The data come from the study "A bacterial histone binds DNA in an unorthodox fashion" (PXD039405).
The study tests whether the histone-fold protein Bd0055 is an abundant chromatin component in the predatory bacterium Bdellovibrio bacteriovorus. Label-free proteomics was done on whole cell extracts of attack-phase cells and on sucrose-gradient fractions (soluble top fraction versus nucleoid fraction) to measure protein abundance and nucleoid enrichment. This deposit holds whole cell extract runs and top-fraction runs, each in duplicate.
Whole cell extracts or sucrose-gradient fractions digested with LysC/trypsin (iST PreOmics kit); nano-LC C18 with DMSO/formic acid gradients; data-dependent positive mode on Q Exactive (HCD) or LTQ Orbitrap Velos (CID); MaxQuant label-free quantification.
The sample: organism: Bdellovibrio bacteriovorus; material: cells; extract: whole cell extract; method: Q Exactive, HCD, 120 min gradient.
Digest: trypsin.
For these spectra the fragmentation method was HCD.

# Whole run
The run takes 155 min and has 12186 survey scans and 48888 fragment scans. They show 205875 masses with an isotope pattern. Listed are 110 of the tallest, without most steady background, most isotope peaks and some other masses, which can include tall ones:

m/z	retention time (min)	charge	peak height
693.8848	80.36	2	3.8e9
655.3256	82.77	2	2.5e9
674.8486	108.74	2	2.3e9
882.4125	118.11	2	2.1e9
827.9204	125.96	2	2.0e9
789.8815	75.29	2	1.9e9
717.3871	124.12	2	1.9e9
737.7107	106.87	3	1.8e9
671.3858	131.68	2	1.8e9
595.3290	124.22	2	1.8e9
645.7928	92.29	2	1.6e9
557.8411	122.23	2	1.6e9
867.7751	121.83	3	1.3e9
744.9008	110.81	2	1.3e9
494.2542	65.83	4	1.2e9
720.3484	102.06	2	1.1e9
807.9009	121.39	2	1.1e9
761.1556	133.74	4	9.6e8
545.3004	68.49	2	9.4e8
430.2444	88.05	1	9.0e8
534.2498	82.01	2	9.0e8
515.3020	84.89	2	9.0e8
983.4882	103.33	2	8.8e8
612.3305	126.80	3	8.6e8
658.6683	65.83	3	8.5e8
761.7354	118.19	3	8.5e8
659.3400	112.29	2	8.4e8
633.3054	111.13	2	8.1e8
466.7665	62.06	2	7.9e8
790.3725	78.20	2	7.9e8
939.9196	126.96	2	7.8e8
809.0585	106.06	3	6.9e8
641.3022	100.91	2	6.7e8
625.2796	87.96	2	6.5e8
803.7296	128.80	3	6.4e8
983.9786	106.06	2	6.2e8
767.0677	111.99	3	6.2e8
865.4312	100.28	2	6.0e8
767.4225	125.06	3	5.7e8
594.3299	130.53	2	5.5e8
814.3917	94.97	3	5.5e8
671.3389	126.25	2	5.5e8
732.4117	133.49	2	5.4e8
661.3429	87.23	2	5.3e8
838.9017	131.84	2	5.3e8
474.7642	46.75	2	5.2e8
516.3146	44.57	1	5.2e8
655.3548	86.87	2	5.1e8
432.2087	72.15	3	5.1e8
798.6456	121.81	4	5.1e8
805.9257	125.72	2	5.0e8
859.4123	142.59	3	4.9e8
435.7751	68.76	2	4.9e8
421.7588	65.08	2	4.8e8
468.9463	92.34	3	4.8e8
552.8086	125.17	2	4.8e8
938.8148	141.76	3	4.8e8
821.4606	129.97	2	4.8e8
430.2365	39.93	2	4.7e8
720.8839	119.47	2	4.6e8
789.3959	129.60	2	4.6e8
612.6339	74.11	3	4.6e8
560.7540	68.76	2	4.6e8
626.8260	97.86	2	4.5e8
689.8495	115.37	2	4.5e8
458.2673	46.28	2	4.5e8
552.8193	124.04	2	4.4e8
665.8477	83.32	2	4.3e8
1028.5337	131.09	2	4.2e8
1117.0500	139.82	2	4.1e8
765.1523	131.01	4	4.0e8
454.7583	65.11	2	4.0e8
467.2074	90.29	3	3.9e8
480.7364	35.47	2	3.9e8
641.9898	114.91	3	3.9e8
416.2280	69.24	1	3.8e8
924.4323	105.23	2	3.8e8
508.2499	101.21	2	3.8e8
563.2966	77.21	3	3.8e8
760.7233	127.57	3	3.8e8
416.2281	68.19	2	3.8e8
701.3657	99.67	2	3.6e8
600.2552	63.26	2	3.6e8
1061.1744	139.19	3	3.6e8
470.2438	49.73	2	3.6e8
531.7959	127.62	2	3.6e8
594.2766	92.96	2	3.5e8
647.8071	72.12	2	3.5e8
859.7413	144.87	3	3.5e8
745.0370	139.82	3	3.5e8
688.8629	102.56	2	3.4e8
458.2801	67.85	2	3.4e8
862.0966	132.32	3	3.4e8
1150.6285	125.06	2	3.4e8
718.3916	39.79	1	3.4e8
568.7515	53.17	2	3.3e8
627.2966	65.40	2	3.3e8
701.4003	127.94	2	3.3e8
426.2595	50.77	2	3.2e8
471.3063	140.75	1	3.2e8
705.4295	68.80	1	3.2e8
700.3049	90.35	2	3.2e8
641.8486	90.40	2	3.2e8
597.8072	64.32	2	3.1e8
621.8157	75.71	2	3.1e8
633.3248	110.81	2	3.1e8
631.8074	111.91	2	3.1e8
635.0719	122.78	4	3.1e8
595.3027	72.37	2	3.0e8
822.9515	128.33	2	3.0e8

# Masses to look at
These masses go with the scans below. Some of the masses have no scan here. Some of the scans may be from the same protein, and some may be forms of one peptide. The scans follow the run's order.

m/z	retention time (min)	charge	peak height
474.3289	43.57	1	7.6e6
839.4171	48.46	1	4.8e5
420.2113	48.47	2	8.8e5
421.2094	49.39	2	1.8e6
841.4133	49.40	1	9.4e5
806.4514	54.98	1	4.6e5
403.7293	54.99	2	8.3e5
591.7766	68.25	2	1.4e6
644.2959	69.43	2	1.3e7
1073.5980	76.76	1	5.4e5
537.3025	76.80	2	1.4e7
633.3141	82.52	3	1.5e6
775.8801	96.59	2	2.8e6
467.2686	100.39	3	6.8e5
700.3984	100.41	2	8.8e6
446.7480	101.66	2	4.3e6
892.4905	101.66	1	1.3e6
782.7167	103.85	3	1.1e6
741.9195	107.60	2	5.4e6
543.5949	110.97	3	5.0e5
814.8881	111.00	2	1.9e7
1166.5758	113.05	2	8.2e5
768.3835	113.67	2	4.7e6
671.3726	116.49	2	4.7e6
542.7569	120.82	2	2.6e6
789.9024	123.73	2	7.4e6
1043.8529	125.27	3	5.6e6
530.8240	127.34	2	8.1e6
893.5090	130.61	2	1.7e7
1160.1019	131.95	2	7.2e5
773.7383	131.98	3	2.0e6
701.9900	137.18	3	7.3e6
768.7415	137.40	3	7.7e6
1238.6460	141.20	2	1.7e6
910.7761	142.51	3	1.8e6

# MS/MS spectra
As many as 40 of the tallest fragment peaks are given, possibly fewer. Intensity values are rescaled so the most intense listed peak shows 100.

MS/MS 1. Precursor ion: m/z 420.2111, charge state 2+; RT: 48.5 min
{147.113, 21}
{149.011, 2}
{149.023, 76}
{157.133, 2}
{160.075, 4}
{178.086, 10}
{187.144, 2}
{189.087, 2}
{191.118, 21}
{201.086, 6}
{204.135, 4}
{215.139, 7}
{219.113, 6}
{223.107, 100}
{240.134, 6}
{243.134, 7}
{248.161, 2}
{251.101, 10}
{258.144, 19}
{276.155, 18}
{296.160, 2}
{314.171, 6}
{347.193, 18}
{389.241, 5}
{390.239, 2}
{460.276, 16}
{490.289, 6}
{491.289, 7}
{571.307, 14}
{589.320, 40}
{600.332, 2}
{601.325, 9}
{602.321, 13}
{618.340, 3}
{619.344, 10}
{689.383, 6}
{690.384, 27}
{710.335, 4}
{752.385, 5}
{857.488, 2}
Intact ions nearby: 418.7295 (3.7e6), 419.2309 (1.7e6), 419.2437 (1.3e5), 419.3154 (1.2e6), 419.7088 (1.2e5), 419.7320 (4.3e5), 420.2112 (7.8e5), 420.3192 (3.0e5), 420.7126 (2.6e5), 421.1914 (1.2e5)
Marked peaks: 223.11 a2, 589.32 y5, 147.11 y1, 258.14 y2-18, 347.19 y3, 276.16 y2, 460.28 y4, 571.31 y5-18, 251.10 b2, 215.14 int EL-28, 243.13 int EL, 201.09 int AE, 314.17 int ELA, 752.39 y6, 296.16 int ELA-18
Best hit: SYELAEK
Match confidence: firm, 99%
Competing matches: none close
Protein: Peptidase T (pepT, Q6MJ83)

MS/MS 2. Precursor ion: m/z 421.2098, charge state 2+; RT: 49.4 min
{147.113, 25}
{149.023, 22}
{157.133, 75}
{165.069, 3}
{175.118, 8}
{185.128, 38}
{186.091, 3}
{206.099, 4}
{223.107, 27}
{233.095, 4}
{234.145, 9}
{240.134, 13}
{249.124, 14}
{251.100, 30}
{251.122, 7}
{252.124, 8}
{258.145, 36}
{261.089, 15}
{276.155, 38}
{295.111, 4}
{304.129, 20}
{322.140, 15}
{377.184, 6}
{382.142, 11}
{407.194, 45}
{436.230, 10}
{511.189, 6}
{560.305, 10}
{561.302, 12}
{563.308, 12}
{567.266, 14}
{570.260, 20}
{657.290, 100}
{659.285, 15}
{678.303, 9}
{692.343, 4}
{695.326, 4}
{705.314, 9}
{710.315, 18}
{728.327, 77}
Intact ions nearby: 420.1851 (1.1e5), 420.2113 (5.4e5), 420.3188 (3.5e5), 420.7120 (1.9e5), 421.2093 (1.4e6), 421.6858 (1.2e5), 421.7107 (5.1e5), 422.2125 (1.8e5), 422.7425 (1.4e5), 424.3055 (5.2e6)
Marked peaks: 657.29 y5, 728.33 y6, 157.13 a2, 407.19 y3, 276.16 y2, 185.13 b2, 258.15 y2-18, 251.10 int SY, 223.11 int SY-28, 147.11 y1, 570.26 y4, 304.13 int ASY-18, 710.32 y6-18, 261.09 int ME, 322.14 int ASY, 382.14 int SYM, 511.19 int SYME, 233.10 int ME-28, 295.11 int YM
Best hit: LASYMEK
Match confidence: firm, 99%
Competing matches: none close
Protein: PilC bacterial type II secretion system protein (pilC, Q6MMW2)

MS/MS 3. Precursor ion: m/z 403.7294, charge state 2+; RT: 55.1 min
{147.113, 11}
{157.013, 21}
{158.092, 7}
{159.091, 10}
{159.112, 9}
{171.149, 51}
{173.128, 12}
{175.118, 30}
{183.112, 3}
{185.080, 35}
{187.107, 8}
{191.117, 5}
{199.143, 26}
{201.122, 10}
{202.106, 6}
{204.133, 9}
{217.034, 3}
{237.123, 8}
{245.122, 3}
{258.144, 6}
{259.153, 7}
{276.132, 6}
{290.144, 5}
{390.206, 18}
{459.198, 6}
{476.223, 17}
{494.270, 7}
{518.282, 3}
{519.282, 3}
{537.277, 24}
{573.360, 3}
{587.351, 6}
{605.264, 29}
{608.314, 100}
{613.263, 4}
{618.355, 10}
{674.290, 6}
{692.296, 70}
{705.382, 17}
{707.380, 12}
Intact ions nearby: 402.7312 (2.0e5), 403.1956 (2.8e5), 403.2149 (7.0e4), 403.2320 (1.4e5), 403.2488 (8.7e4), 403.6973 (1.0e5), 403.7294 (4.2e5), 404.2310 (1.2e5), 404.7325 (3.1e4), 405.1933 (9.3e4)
Marked peaks: 608.31 y6, 171.15 a2, 175.12 y1, 199.14 b2, 537.28 y5, 390.21 y4, 707.38 y7, 158.09 y1-17, 276.13 int AFG, 245.12 y2-17
Best hit: VVAFGASR
Match confidence: firm, 99%
Competing matches: none close
Protein: PilC bacterial type II secretion system protein (pilC, Q6MMW2)

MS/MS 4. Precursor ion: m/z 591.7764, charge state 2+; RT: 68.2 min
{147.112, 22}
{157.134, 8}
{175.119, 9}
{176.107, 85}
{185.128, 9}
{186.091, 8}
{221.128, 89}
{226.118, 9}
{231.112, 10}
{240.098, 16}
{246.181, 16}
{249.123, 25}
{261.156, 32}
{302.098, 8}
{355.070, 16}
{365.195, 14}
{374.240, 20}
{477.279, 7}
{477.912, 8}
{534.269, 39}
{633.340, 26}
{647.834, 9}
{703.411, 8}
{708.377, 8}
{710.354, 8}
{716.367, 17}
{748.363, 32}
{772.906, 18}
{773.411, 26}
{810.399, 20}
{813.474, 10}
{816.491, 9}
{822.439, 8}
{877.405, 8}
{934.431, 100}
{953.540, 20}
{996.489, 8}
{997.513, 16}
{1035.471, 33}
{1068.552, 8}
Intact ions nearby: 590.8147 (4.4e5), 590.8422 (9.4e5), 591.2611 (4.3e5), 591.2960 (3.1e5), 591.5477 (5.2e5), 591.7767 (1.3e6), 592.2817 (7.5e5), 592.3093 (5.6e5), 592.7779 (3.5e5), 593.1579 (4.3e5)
Marked peaks: 934.43 y8, 221.13 a2, 534.27 y4, 1035.47 y9, 748.36 y6, 261.16 y2, 633.34 y5, 249.12 b2, 147.11 y1, 374.24 y3, 231.11 b2-18, 302.10 int GED, 877.41 y7
Best hit: FTGEDVC[Carbamidomethyl]LNK
Match confidence: firm, 99%
Competing matches: none close
Protein: Peptidase T (pepT, Q6MJ83)

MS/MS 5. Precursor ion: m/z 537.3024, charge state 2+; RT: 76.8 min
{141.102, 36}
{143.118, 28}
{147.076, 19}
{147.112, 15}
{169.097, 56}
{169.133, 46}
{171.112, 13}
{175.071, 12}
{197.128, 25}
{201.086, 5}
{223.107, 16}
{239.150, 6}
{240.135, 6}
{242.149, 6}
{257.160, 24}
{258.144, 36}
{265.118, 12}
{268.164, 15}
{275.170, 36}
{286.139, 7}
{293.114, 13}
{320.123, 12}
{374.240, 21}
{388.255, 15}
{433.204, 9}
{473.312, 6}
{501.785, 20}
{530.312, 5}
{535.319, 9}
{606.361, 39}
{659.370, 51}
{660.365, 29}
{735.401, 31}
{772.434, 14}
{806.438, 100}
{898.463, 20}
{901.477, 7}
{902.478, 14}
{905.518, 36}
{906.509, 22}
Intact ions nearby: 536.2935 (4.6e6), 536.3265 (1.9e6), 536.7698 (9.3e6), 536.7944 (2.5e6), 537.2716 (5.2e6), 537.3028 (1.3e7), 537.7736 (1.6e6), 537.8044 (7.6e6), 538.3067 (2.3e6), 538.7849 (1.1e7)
Marked peaks: 806.44 y7, 169.10 b2, 659.37 y6, 169.13 int PV-28, 275.17 y2, 141.10 a2, 258.14 y2-17, 197.13 int PV, 257.16 y2-18, 374.24 y3, 501.79 y9^2, 147.11 y1, 268.16 b3, 433.20 int VFGE, 286.14 int GEV, 473.31 y4
Best hit: APVFGEVVQK
Match confidence: firm, 99%
Competing matches: none close
Protein: PilC bacterial type II secretion system protein (pilC, Q6MMW2)

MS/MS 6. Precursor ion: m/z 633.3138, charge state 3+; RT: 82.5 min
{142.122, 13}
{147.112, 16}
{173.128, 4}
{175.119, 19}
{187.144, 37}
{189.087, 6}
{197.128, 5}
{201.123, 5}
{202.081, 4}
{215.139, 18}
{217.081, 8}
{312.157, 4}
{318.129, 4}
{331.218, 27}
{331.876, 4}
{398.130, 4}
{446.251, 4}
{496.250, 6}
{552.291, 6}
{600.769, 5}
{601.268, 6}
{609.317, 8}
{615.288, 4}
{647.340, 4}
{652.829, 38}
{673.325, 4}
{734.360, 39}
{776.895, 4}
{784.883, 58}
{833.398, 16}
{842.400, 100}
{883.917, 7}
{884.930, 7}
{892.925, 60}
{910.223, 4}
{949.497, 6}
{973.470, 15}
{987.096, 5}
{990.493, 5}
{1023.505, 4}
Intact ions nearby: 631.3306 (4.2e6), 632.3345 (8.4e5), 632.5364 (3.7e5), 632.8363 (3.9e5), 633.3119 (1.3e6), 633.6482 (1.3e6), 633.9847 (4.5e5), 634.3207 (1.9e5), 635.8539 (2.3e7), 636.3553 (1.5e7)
Marked peaks: 842.40 y15^2, 892.93 y16^2, 784.88 y14^2, 734.36 y13^2, 652.83 y12^2, 187.14 a2, 331.22 y2, 175.12 y1, 215.14 b2, 833.40 y15-18^2, 973.47 y9-17, 609.32 y11^2, 217.08 int TD, 883.92 y16-18^2, 552.29 y10^2, 189.09 int TD-28, 197.13 b2-18, 990.49 y9, 201.12 int IS, 615.29 y5-17, 173.13 int IS-28, 318.13 int TDT, 312.16 b3-18, 446.25 y3, 202.08 int SN
Best hit: ITDTYSNISSAIGEDRR
Match confidence: firm, 99%
Competing matches: none close
Protein: Peptidase T (pepT, Q6MJ83)

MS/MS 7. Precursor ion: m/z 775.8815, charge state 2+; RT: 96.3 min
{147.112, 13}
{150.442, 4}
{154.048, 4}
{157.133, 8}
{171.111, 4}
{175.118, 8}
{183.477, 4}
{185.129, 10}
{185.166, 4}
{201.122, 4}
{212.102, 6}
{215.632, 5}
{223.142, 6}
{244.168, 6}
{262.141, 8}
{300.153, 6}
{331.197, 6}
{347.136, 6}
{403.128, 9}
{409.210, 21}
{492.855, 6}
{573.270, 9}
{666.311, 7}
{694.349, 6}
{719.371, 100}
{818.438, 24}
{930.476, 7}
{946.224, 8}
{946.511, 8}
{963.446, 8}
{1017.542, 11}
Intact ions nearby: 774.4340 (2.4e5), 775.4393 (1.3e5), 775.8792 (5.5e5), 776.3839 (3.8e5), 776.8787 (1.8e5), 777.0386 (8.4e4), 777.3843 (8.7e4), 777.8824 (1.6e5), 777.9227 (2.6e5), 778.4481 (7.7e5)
Marked peaks: 719.37 y6, 818.44 y7, 409.21 y3, 147.11 y1, 1017.54 y9, 185.13 b2, 573.27 int PNVFD, 262.14 y2, 946.51 y8, 157.13 a2, 212.10 int PN, 347.14 int M[Oxidation]AQ, 300.15 b3
Best hit: LADSM[Oxidation]AQVPNVFDK
Match confidence: firm, 99%
Competing matches: none close
Protein: PilC bacterial type II secretion system protein (pilC, Q6MMW2)

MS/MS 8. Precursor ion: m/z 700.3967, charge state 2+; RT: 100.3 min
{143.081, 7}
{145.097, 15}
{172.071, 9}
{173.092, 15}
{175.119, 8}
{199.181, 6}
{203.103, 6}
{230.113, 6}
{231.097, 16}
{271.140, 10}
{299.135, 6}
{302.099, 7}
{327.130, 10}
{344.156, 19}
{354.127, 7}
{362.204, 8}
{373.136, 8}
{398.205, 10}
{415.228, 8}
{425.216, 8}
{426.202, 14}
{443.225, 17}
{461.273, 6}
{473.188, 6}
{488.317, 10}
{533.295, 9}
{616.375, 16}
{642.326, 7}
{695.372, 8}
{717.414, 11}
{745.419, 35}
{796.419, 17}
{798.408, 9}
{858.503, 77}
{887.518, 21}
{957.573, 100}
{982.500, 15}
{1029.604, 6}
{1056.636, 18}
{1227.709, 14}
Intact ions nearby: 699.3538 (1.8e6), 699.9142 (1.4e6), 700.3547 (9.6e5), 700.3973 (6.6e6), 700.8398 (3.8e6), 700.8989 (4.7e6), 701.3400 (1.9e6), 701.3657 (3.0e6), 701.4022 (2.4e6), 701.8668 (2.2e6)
Marked peaks: 957.57 y8, 858.50 y7, 745.42 y6, 344.16 b4, 1056.64 y9, 443.23 b5, 616.38 y5, 173.09 b2, 145.10 a2, 1227.71 y11, 426.20 b5-17, 488.32 y4, 327.13 b4-17, 271.14 int GNV, 172.07 int GN, 425.22 b5-18, 175.12 y1, 415.23 a5, 230.11 b3
Best hit: TAGNVVIEQSLLR
Match confidence: firm, 99%
Competing matches: none close
Protein: PilC bacterial type II secretion system protein (pilC, Q6MMW2)
Probably co-isolated: AADDAAGLAISEGLK [z=2] - 143.08 b2, 373.14 b4, 533.30 y5, 717.41 y7, 887.52 y9

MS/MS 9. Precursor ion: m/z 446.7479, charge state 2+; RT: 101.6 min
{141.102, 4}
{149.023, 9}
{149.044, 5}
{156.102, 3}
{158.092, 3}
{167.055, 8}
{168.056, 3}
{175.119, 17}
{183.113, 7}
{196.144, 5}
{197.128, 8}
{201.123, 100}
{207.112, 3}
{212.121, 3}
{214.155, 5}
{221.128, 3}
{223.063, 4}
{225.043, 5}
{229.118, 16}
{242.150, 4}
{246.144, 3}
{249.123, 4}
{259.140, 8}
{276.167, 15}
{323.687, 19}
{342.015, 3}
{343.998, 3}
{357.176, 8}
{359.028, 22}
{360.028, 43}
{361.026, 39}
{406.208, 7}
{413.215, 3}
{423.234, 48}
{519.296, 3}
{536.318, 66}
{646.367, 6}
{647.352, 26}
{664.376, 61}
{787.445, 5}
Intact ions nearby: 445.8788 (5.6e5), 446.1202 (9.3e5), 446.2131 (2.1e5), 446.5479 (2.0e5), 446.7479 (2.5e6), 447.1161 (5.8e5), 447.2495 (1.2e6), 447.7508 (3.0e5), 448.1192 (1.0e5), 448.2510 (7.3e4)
Marked peaks: 201.12 a2, 536.32 y4, 664.38 y5, 423.23 y3, 647.35 y5-17, 323.69 y5-18^2, 175.12 y1, 229.12 b2, 276.17 y2, 357.18 b3, 259.14 y2-17, 406.21 y3-17, 646.37 y5-18, 214.16 int LQ-28, 242.15 int LQ, 249.12 int FT, 158.09 y1-17, 221.13 int FT-28, 519.30 y4-17
Best hit: DLQIFTR
Match confidence: firm, 99%
Competing matches: none close
Protein: PilC bacterial type II secretion system protein (pilC, Q6MMW2)

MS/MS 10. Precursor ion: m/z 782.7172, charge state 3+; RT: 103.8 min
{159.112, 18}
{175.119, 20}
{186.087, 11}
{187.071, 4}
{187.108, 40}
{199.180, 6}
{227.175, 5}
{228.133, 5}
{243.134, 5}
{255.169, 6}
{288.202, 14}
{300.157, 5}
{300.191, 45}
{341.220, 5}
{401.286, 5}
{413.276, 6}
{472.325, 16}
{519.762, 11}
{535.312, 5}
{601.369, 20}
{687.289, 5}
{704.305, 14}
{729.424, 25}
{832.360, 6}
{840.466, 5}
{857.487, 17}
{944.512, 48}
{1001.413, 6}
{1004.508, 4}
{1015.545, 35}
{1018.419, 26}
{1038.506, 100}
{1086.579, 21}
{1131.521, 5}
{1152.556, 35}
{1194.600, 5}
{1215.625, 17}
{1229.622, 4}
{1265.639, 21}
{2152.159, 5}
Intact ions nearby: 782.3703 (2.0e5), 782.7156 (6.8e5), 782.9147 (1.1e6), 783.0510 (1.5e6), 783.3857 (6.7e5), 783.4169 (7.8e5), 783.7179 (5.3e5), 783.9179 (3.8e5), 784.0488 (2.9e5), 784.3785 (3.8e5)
Marked peaks: 944.51 y8, 1015.55 y9, 1018.42 b10, 729.42 y6, 1086.58 y10, 175.12 y1, 601.37 y5, 1215.63 y11, 857.49 y7, 472.33 y4, 288.20 y2, 704.31 b7, 186.09 b2, 199.18 int II-28, 832.36 b8, 1001.41 b10-17, 227.18 int II, 840.47 y7-17, 687.29 b7-17, 1131.52 b11, 228.13 int VQ, 243.13 int EI, 300.16 int GEI, 401.29 y3, 187.07 int GE
Best hit: NASGQM[Oxidation]VQGEIEAASQQEAIIR
Match confidence: firm, 99%
Competing matches: none close
Protein: PilC bacterial type II secretion system protein (pilC, Q6MMW2)

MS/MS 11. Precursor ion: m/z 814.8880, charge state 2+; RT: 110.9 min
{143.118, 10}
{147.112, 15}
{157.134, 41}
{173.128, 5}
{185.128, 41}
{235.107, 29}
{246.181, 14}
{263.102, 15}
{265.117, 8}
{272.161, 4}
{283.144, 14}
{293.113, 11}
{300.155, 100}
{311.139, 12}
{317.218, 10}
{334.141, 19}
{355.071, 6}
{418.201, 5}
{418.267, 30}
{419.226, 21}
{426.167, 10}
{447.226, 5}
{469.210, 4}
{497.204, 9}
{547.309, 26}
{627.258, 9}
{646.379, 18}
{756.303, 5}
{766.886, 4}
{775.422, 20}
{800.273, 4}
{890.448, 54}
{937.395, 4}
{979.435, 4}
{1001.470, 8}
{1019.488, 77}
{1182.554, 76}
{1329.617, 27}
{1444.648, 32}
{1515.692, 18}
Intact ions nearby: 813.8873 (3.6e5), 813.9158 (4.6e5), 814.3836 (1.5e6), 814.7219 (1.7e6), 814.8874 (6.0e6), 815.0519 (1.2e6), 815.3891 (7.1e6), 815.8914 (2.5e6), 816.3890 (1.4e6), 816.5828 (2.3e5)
Marked peaks: 300.16 b3, 1019.49 y9, 1182.55 y10, 890.45 y8, 185.13 b2, 157.13 a2, 1444.65 y12, 418.27 y4, 235.11 int DF-28, 1329.62 y11, 547.31 y5, 419.23 a4, 775.42 y7, 334.14 int ADF, 646.38 y6, 1515.69 y13, 263.10 int DF, 147.11 y1, 246.18 y2, 283.14 int FY-28, 311.14 int FY, 293.11 int YE, 317.22 y3, 426.17 int DFY, 497.20 int ADFY, 265.12 int YE-28, 1001.47 y9-18, 447.23 b4, 272.16 a3
Best hit: IADFYEDEVETAVK
Match confidence: firm, 99%
Competing matches: none close
Protein: PilC bacterial type II secretion system protein (pilC, Q6MMW2)

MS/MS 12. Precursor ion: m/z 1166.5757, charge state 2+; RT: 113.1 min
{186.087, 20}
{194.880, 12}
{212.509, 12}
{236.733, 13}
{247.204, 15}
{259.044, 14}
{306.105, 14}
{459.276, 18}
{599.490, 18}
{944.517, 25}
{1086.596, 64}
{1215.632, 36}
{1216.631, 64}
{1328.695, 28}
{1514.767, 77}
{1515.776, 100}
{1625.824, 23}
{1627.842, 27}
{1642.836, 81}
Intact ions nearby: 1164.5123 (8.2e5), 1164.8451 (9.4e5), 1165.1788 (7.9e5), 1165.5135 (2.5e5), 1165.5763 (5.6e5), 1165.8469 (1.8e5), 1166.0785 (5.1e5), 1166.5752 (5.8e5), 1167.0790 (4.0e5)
Marked peaks: 1515.78 y14+i, 1642.84 y15, 1514.77 y14, 1216.63 y11+i, 1086.60 y10, 1215.63 y11, 1328.70 y12, 944.52 y8, 1625.82 y15-17, 186.09 b2
Best hit: NASGQMVQGEIEAASQQEAIIR at M+2
Match confidence: good, 90%
Competing matches: none close
Protein: PilC bacterial type II secretion system protein (pilC, Q6MMW2)

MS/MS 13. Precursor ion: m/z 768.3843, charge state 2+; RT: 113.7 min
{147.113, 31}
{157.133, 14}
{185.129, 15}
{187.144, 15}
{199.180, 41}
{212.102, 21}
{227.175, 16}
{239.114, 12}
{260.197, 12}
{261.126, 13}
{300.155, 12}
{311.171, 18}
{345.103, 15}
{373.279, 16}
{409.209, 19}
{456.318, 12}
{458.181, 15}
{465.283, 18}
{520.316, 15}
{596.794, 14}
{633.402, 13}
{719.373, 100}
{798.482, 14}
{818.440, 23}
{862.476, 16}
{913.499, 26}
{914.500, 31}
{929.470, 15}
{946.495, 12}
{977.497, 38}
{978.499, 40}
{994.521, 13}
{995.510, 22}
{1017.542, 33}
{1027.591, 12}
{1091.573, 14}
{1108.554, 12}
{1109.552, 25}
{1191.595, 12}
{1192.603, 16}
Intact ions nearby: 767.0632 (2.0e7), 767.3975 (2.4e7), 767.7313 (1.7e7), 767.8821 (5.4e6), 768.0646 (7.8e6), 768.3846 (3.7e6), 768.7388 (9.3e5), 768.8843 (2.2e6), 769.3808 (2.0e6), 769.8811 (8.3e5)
Marked peaks: 719.37 y6, 1017.54 y9, 147.11 y1, 1109.55 b11-18+i, 818.44 y7, 409.21 y3, 311.17 int VPN, 929.47 y8-17, 185.13 b2, 157.13 a2, 946.50 y8, 300.16 b3, 1108.55 b11-18
Best hit: LADSMAQVPNVFDK at M+1
Match confidence: firm, 99%
Competing matches: none close
Protein: PilC bacterial type II secretion system protein (pilC, Q6MMW2)

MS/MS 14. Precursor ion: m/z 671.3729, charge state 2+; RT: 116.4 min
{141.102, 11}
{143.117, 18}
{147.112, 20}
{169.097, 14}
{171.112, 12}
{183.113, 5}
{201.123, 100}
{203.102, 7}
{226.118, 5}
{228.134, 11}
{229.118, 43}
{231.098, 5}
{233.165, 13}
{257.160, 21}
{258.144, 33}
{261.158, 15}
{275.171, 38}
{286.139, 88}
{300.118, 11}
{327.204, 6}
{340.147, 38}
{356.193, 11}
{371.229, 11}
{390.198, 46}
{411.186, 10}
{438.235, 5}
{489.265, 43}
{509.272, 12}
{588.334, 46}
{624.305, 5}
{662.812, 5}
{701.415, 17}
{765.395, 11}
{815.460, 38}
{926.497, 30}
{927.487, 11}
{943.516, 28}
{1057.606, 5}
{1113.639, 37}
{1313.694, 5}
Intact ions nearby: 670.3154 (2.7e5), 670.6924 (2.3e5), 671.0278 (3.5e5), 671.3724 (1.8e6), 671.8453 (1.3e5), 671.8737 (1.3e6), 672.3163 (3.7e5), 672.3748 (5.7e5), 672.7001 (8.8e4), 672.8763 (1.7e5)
Marked peaks: 201.12 a2, 286.14 b3, 390.20 y3, 588.33 y5, 229.12 b2, 489.27 y4, 815.46 y7, 275.17 y2, 258.14 a3, 926.50 y8-17, 943.52 y8, 257.16 y2-18, 147.11 y1, 143.12 int LG-28, 701.42 y6, 171.11 int LG, 509.27 b5-18, 356.19 int LQN, 228.13 int NI, 327.20 int NIV
Best hit: DLGLQNIVVDQK
Match confidence: firm, 99%
Competing matches: none close
Protein: Peptidase T (pepT, Q6MJ83)

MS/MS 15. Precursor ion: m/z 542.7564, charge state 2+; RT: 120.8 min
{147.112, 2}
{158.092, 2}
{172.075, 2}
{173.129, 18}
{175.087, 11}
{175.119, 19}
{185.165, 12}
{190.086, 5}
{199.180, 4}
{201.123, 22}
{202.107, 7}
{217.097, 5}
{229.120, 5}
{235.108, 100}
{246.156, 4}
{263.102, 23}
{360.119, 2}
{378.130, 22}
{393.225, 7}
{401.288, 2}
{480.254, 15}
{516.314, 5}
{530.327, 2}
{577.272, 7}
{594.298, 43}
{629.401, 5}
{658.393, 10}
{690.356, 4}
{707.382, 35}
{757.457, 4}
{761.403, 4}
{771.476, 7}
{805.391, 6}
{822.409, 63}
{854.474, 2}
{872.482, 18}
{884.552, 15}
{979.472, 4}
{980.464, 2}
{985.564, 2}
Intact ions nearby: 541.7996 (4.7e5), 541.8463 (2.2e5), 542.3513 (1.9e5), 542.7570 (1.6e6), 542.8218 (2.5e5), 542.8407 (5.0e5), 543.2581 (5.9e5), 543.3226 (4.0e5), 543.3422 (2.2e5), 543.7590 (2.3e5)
Marked peaks: 235.11 a2, 822.41 y7, 594.30 y5, 707.38 y6, 263.10 b2, 201.12 int DL-28, 378.13 b3, 175.12 y1, 480.25 y4, 577.27 y5-17, 393.23 y3, 229.12 int DL, 246.16 y2, 690.36 y6-17, 158.09 y1-17, 360.12 b3-18
Best hit: DFDLNSFAR
Match confidence: firm, 99%
Competing matches: none close
Protein: Peptidase T (pepT, Q6MJ83)

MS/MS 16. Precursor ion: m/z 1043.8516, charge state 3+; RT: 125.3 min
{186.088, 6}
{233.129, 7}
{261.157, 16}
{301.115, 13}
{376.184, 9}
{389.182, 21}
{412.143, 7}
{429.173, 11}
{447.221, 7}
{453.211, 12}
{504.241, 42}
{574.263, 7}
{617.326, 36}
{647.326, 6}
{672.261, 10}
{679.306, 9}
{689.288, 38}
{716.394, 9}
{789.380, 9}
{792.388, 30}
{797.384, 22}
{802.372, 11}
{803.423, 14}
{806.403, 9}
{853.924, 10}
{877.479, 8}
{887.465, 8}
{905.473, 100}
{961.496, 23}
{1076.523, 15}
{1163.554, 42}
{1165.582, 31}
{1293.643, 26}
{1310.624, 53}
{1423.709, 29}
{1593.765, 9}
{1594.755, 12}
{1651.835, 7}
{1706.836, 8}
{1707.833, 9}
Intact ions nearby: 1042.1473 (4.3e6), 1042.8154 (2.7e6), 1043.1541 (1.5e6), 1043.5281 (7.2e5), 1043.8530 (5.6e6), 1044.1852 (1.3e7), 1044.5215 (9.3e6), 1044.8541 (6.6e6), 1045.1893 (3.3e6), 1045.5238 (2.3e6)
Marked peaks: 905.47 b8, 1310.62 y13, 504.24 y5, 1163.55 y12, 689.29 int PYQGQD, 617.33 y6, 1165.58 b10, 792.39 b7, 1423.71 y14, 1293.64 b11, 961.50 y10, 797.38 b14^2, 389.18 int PYQ, 261.16 y2, 1076.52 y11, 803.42 y8, 301.12 int GQD, 453.21 b4, 1594.76 b14+i, 429.17 int QGQD, 853.92 b15^2, 1593.77 b14, 716.39 y7, 376.18 y3, 679.31 b6, 1707.83 b15+i, 887.47 b8-18, 877.48 a8, 1706.84 b15, 447.22 y4, 574.26 int PYQGQ, 1651.84 y16, 647.33 b11^2, 186.09 int QG
Best hit: VSEHPEILPYQGQDIIFSDGTSVLGADNK
Match confidence: firm, 99%
Competing matches: none close
Protein: Peptidase T (pepT, Q6MJ83)

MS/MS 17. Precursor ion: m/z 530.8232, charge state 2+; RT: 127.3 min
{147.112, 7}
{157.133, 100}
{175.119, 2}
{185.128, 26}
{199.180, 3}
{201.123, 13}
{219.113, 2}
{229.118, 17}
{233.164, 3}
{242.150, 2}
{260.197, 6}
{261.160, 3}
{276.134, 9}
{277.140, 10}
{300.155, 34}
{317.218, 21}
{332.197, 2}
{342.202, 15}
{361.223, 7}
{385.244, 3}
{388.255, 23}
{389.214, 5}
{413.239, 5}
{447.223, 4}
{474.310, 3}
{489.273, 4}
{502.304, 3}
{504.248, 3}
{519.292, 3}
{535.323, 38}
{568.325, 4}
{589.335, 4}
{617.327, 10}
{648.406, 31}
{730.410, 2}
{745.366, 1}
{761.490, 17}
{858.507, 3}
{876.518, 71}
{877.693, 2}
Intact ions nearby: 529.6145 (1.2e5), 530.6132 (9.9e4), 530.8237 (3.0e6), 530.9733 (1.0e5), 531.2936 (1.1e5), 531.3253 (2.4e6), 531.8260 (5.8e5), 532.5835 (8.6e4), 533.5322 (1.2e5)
Marked peaks: 157.13 a2, 876.52 y8, 535.32 y5, 300.16 b3, 648.41 y6, 185.13 b2, 388.26 y4, 317.22 y3, 761.49 y7, 229.12 int ID, 342.20 int IDL, 201.12 int ID-28, 276.13 int FAG, 147.11 y1, 260.20 y2, 413.24 b4, 489.27 int DLIF, 385.24 a4, 233.16 int IF-28, 858.51 y8-18, 261.16 int IF, 242.15 int AGL, 332.20 int IFA, 219.11 int FA
Best hit: AIDLIFAGLK
Match confidence: firm, 99%
Competing matches: none close
Protein: Peptidase T (pepT, Q6MJ83)

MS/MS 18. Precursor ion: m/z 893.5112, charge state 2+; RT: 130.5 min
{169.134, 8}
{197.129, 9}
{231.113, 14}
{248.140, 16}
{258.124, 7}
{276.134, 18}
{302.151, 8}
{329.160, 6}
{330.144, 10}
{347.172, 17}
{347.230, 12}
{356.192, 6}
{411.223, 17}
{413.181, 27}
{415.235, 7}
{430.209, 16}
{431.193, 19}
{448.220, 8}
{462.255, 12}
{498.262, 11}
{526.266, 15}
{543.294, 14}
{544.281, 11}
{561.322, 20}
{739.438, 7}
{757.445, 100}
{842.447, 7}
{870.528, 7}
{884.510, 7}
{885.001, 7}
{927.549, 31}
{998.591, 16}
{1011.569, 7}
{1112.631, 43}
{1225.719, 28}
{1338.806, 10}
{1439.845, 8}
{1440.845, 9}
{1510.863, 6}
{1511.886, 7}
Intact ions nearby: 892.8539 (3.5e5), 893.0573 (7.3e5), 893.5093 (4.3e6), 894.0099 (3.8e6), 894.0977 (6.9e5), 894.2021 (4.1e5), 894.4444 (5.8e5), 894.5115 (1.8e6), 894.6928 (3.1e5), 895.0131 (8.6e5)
Marked peaks: 757.45 y7, 1112.63 y11, 927.55 y9, 1225.72 y12, 561.32 y5, 431.19 b4-17, 276.13 b2, 411.22 int PVVD, 347.17 b3, 998.59 y10, 248.14 a2, 430.21 b4-18, 543.29 b5-18, 462.26 y4, 347.23 y3, 544.28 b5-17, 1338.81 y13, 330.14 b3-17, 1440.85 y14+i, 197.13 int PV, 1439.85 y14, 169.13 int PV-28, 448.22 b4, 258.12 b2-18, 870.53 y8, 885.00 precursor-17^2, 884.51 precursor-18^2, 842.45 b8-17, 1011.57 b10-18, 739.44 y7-18, 329.16 b3-18, 356.19 int INAG
Best hit: QFATLINAGIPVVDSLK
Match confidence: firm, 99%
Competing matches: none close
Protein: PilC bacterial type II secretion system protein (pilC, Q6MMW2)

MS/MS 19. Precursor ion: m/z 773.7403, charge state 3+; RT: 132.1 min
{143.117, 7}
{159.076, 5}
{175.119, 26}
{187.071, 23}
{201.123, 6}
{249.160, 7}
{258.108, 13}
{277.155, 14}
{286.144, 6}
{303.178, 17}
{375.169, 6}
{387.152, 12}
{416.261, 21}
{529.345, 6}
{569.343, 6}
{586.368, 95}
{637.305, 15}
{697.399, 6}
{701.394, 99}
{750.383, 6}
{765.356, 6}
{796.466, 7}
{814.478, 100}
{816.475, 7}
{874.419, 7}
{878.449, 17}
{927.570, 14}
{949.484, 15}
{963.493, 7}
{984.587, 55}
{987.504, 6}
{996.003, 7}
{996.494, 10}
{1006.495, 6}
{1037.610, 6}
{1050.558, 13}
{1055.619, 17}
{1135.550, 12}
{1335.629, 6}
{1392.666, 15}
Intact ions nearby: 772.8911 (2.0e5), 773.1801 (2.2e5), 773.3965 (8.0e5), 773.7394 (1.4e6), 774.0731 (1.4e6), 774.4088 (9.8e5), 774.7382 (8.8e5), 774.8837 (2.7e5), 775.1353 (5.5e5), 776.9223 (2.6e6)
Marked peaks: 814.48 y7, 701.39 y6, 586.37 y5, 984.59 y9, 175.12 y1, 187.07 int GE, 416.26 y3, 303.18 y2, 878.45 b7, 1055.62 y10, 1392.67 b13, 949.48 b8, 637.31 b5, 277.16 b2, 927.57 y8, 258.11 int AGE, 1135.55 b10, 387.15 int AGEE, 963.49 y18-18^2, 796.47 y7-18, 249.16 a2, 750.38 b6, 375.17 int NM[Oxidation]I, 529.35 y4, 1335.63 b12, 1006.50 b9, 1037.61 y10-18, 569.34 y5-17, 159.08 int GE-28
Best hit: LYVNM[Oxidation]IQAGEEAGILDGILQR
Match confidence: firm, 99%
Competing matches: none close
Protein: PilC bacterial type II secretion system protein (pilC, Q6MMW2)

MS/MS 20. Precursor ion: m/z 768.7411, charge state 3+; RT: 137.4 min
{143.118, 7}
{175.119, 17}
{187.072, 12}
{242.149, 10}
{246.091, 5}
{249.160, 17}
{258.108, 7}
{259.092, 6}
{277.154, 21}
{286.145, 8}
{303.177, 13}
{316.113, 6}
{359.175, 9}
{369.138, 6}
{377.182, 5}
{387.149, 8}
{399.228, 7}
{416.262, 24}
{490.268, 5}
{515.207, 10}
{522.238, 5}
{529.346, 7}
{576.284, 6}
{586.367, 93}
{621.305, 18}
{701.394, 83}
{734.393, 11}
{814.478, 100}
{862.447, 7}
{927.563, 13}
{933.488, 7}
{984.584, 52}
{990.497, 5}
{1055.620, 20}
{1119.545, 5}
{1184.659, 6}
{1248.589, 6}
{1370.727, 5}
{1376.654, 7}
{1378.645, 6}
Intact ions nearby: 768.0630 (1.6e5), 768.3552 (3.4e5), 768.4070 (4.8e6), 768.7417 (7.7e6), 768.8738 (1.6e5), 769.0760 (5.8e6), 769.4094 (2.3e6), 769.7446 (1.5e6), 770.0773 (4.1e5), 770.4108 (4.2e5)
Marked peaks: 814.48 y7, 586.37 y5, 701.39 y6, 984.58 y9, 416.26 y3, 277.15 b2, 1055.62 y10, 621.31 b5, 249.16 a2, 175.12 y1, 927.56 y8, 303.18 y2, 187.07 int GE, 734.39 b6, 242.15 int IQ, 359.18 int NMI, 387.15 int AGEE, 258.11 int AGE, 1376.65 b13, 862.45 b7, 933.49 b8, 529.35 y4, 1184.66 y11, 1248.59 b11, 316.11 int GEE, 259.09 int EE, 246.09 int NM, 1119.55 b10, 490.27 b4, 1370.73 y13, 377.18 int YVN
Best hit: LYVNMIQAGEEAGILDGILQR at M+1
Match confidence: firm, 99%
Competing matches: none close
Protein: PilC bacterial type II secretion system protein (pilC, Q6MMW2)

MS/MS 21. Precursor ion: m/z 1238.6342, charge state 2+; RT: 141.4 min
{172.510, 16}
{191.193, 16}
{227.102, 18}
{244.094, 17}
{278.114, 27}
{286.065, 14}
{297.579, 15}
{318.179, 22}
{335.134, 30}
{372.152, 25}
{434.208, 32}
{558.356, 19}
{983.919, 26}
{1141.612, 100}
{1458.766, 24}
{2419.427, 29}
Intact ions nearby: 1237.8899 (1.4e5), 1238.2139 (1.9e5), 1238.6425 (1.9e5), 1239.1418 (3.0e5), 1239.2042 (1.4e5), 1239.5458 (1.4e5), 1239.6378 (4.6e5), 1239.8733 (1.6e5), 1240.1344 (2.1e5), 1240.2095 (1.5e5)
Marked peaks: 1141.61 y11, 372.15 b3, 1458.77 y14, 318.18 int VAF, 558.36 y6, 244.09 b2
Best hit: DQQYGDIVVAFVPDEEIGLLGAK
Match confidence: tentative, 60%
Competing matches: none close
Protein: Peptidase T (pepT, Q6MJ83), if the peptide is right

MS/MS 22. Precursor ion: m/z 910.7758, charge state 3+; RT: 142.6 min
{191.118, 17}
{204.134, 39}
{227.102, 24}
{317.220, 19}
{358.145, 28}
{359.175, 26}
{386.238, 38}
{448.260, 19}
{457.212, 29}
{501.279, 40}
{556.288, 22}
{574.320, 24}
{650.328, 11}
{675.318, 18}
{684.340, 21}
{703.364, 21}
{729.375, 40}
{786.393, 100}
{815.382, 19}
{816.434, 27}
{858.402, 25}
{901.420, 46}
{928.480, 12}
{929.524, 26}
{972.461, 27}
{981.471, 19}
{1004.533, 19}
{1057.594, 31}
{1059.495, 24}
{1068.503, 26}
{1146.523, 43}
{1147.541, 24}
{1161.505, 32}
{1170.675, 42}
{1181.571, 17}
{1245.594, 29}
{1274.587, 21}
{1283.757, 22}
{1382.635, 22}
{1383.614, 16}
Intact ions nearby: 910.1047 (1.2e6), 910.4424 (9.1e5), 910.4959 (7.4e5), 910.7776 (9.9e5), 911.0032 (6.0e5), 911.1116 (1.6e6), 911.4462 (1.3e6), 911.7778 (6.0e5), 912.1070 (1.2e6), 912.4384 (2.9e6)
Marked peaks: 204.13 y2, 1068.50 y10, 1382.64 y13, 448.26 y4, 981.47 y9, 317.22 y3, 675.32 b6, 191.12 a2
Best hit: AFPEMVVQMISIGEQSGTM[Oxidation]DIMLGK at M+2
Match confidence: good, 85%
Competing matches: none close
Protein: PilC bacterial type II secretion system protein (pilC, Q6MMW2)

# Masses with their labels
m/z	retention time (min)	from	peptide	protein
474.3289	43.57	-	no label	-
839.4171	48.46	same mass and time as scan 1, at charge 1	SYELAEK	pepT
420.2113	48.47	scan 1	SYELAEK	pepT
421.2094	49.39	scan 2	LASYMEK	pilC
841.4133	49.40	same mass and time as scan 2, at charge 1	LASYMEK	pilC
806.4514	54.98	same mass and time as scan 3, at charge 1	VVAFGASR	pilC
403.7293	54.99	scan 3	VVAFGASR	pilC
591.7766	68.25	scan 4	FTGEDVC[Carbamidomethyl]LNK	pepT
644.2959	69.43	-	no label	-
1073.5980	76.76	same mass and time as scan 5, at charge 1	APVFGEVVQK	pilC
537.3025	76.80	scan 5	APVFGEVVQK	pilC
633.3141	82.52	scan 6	ITDTYSNISSAIGEDRR	pepT
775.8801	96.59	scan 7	LADSM[Oxidation]AQVPNVFDK	pilC
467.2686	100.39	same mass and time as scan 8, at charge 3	TAGNVVIEQSLLR	pilC
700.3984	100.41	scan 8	TAGNVVIEQSLLR	pilC
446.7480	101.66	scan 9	DLQIFTR	pilC
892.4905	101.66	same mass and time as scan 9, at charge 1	DLQIFTR	pilC
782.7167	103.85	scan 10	NASGQM[Oxidation]VQGEIEAASQQEAIIR	pilC
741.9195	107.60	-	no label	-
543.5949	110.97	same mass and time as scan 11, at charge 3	IADFYEDEVETAVK	pilC
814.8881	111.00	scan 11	IADFYEDEVETAVK	pilC
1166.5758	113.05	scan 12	NASGQMVQGEIEAASQQEAIIR at M+2	pilC
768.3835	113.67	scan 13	LADSMAQVPNVFDK at M+1	pilC
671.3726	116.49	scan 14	DLGLQNIVVDQK	pepT
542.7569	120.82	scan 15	DFDLNSFAR	pepT
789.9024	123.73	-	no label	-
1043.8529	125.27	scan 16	VSEHPEILPYQGQDIIFSDGTSVLGADNK	pepT
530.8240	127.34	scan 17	AIDLIFAGLK	pepT
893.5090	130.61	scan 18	QFATLINAGIPVVDSLK	pilC
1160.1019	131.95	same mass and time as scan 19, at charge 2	LYVNM[Oxidation]IQAGEEAGILDGILQR	pilC
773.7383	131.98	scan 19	LYVNM[Oxidation]IQAGEEAGILDGILQR	pilC
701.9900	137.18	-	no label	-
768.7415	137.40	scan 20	LYVNMIQAGEEAGILDGILQR at M+1	pilC
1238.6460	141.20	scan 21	DQQYGDIVVAFVPDEEIGLLGAK (uncertain)	pepT, if the peptide is right
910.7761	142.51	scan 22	AFPEMVVQMISIGEQSGTM[Oxidation]DIMLGK at M+2	pilC

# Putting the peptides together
- Scans 1, 4, 6, 14, 15, 16 and 17: 7 peptides of Peptidase T (pepT, Q6MJ83). These scans cover residues 54-65, 106-115, 123-151, 290-298, 323-349 and 401-407 of its 414 residues. Scan 21 may belong here too.
- Scans 2, 3, 5, 7, 8, 9, 10, 11, 12, 13, 18, 19, 20 and 22: 11 peptides of PilC bacterial type II secretion system protein (pilC, Q6MMW2). These scans cover residues 10-31, 42-49, 67-90, 118-159, 259-268, 298-310 and 330-368 of its 405 residues.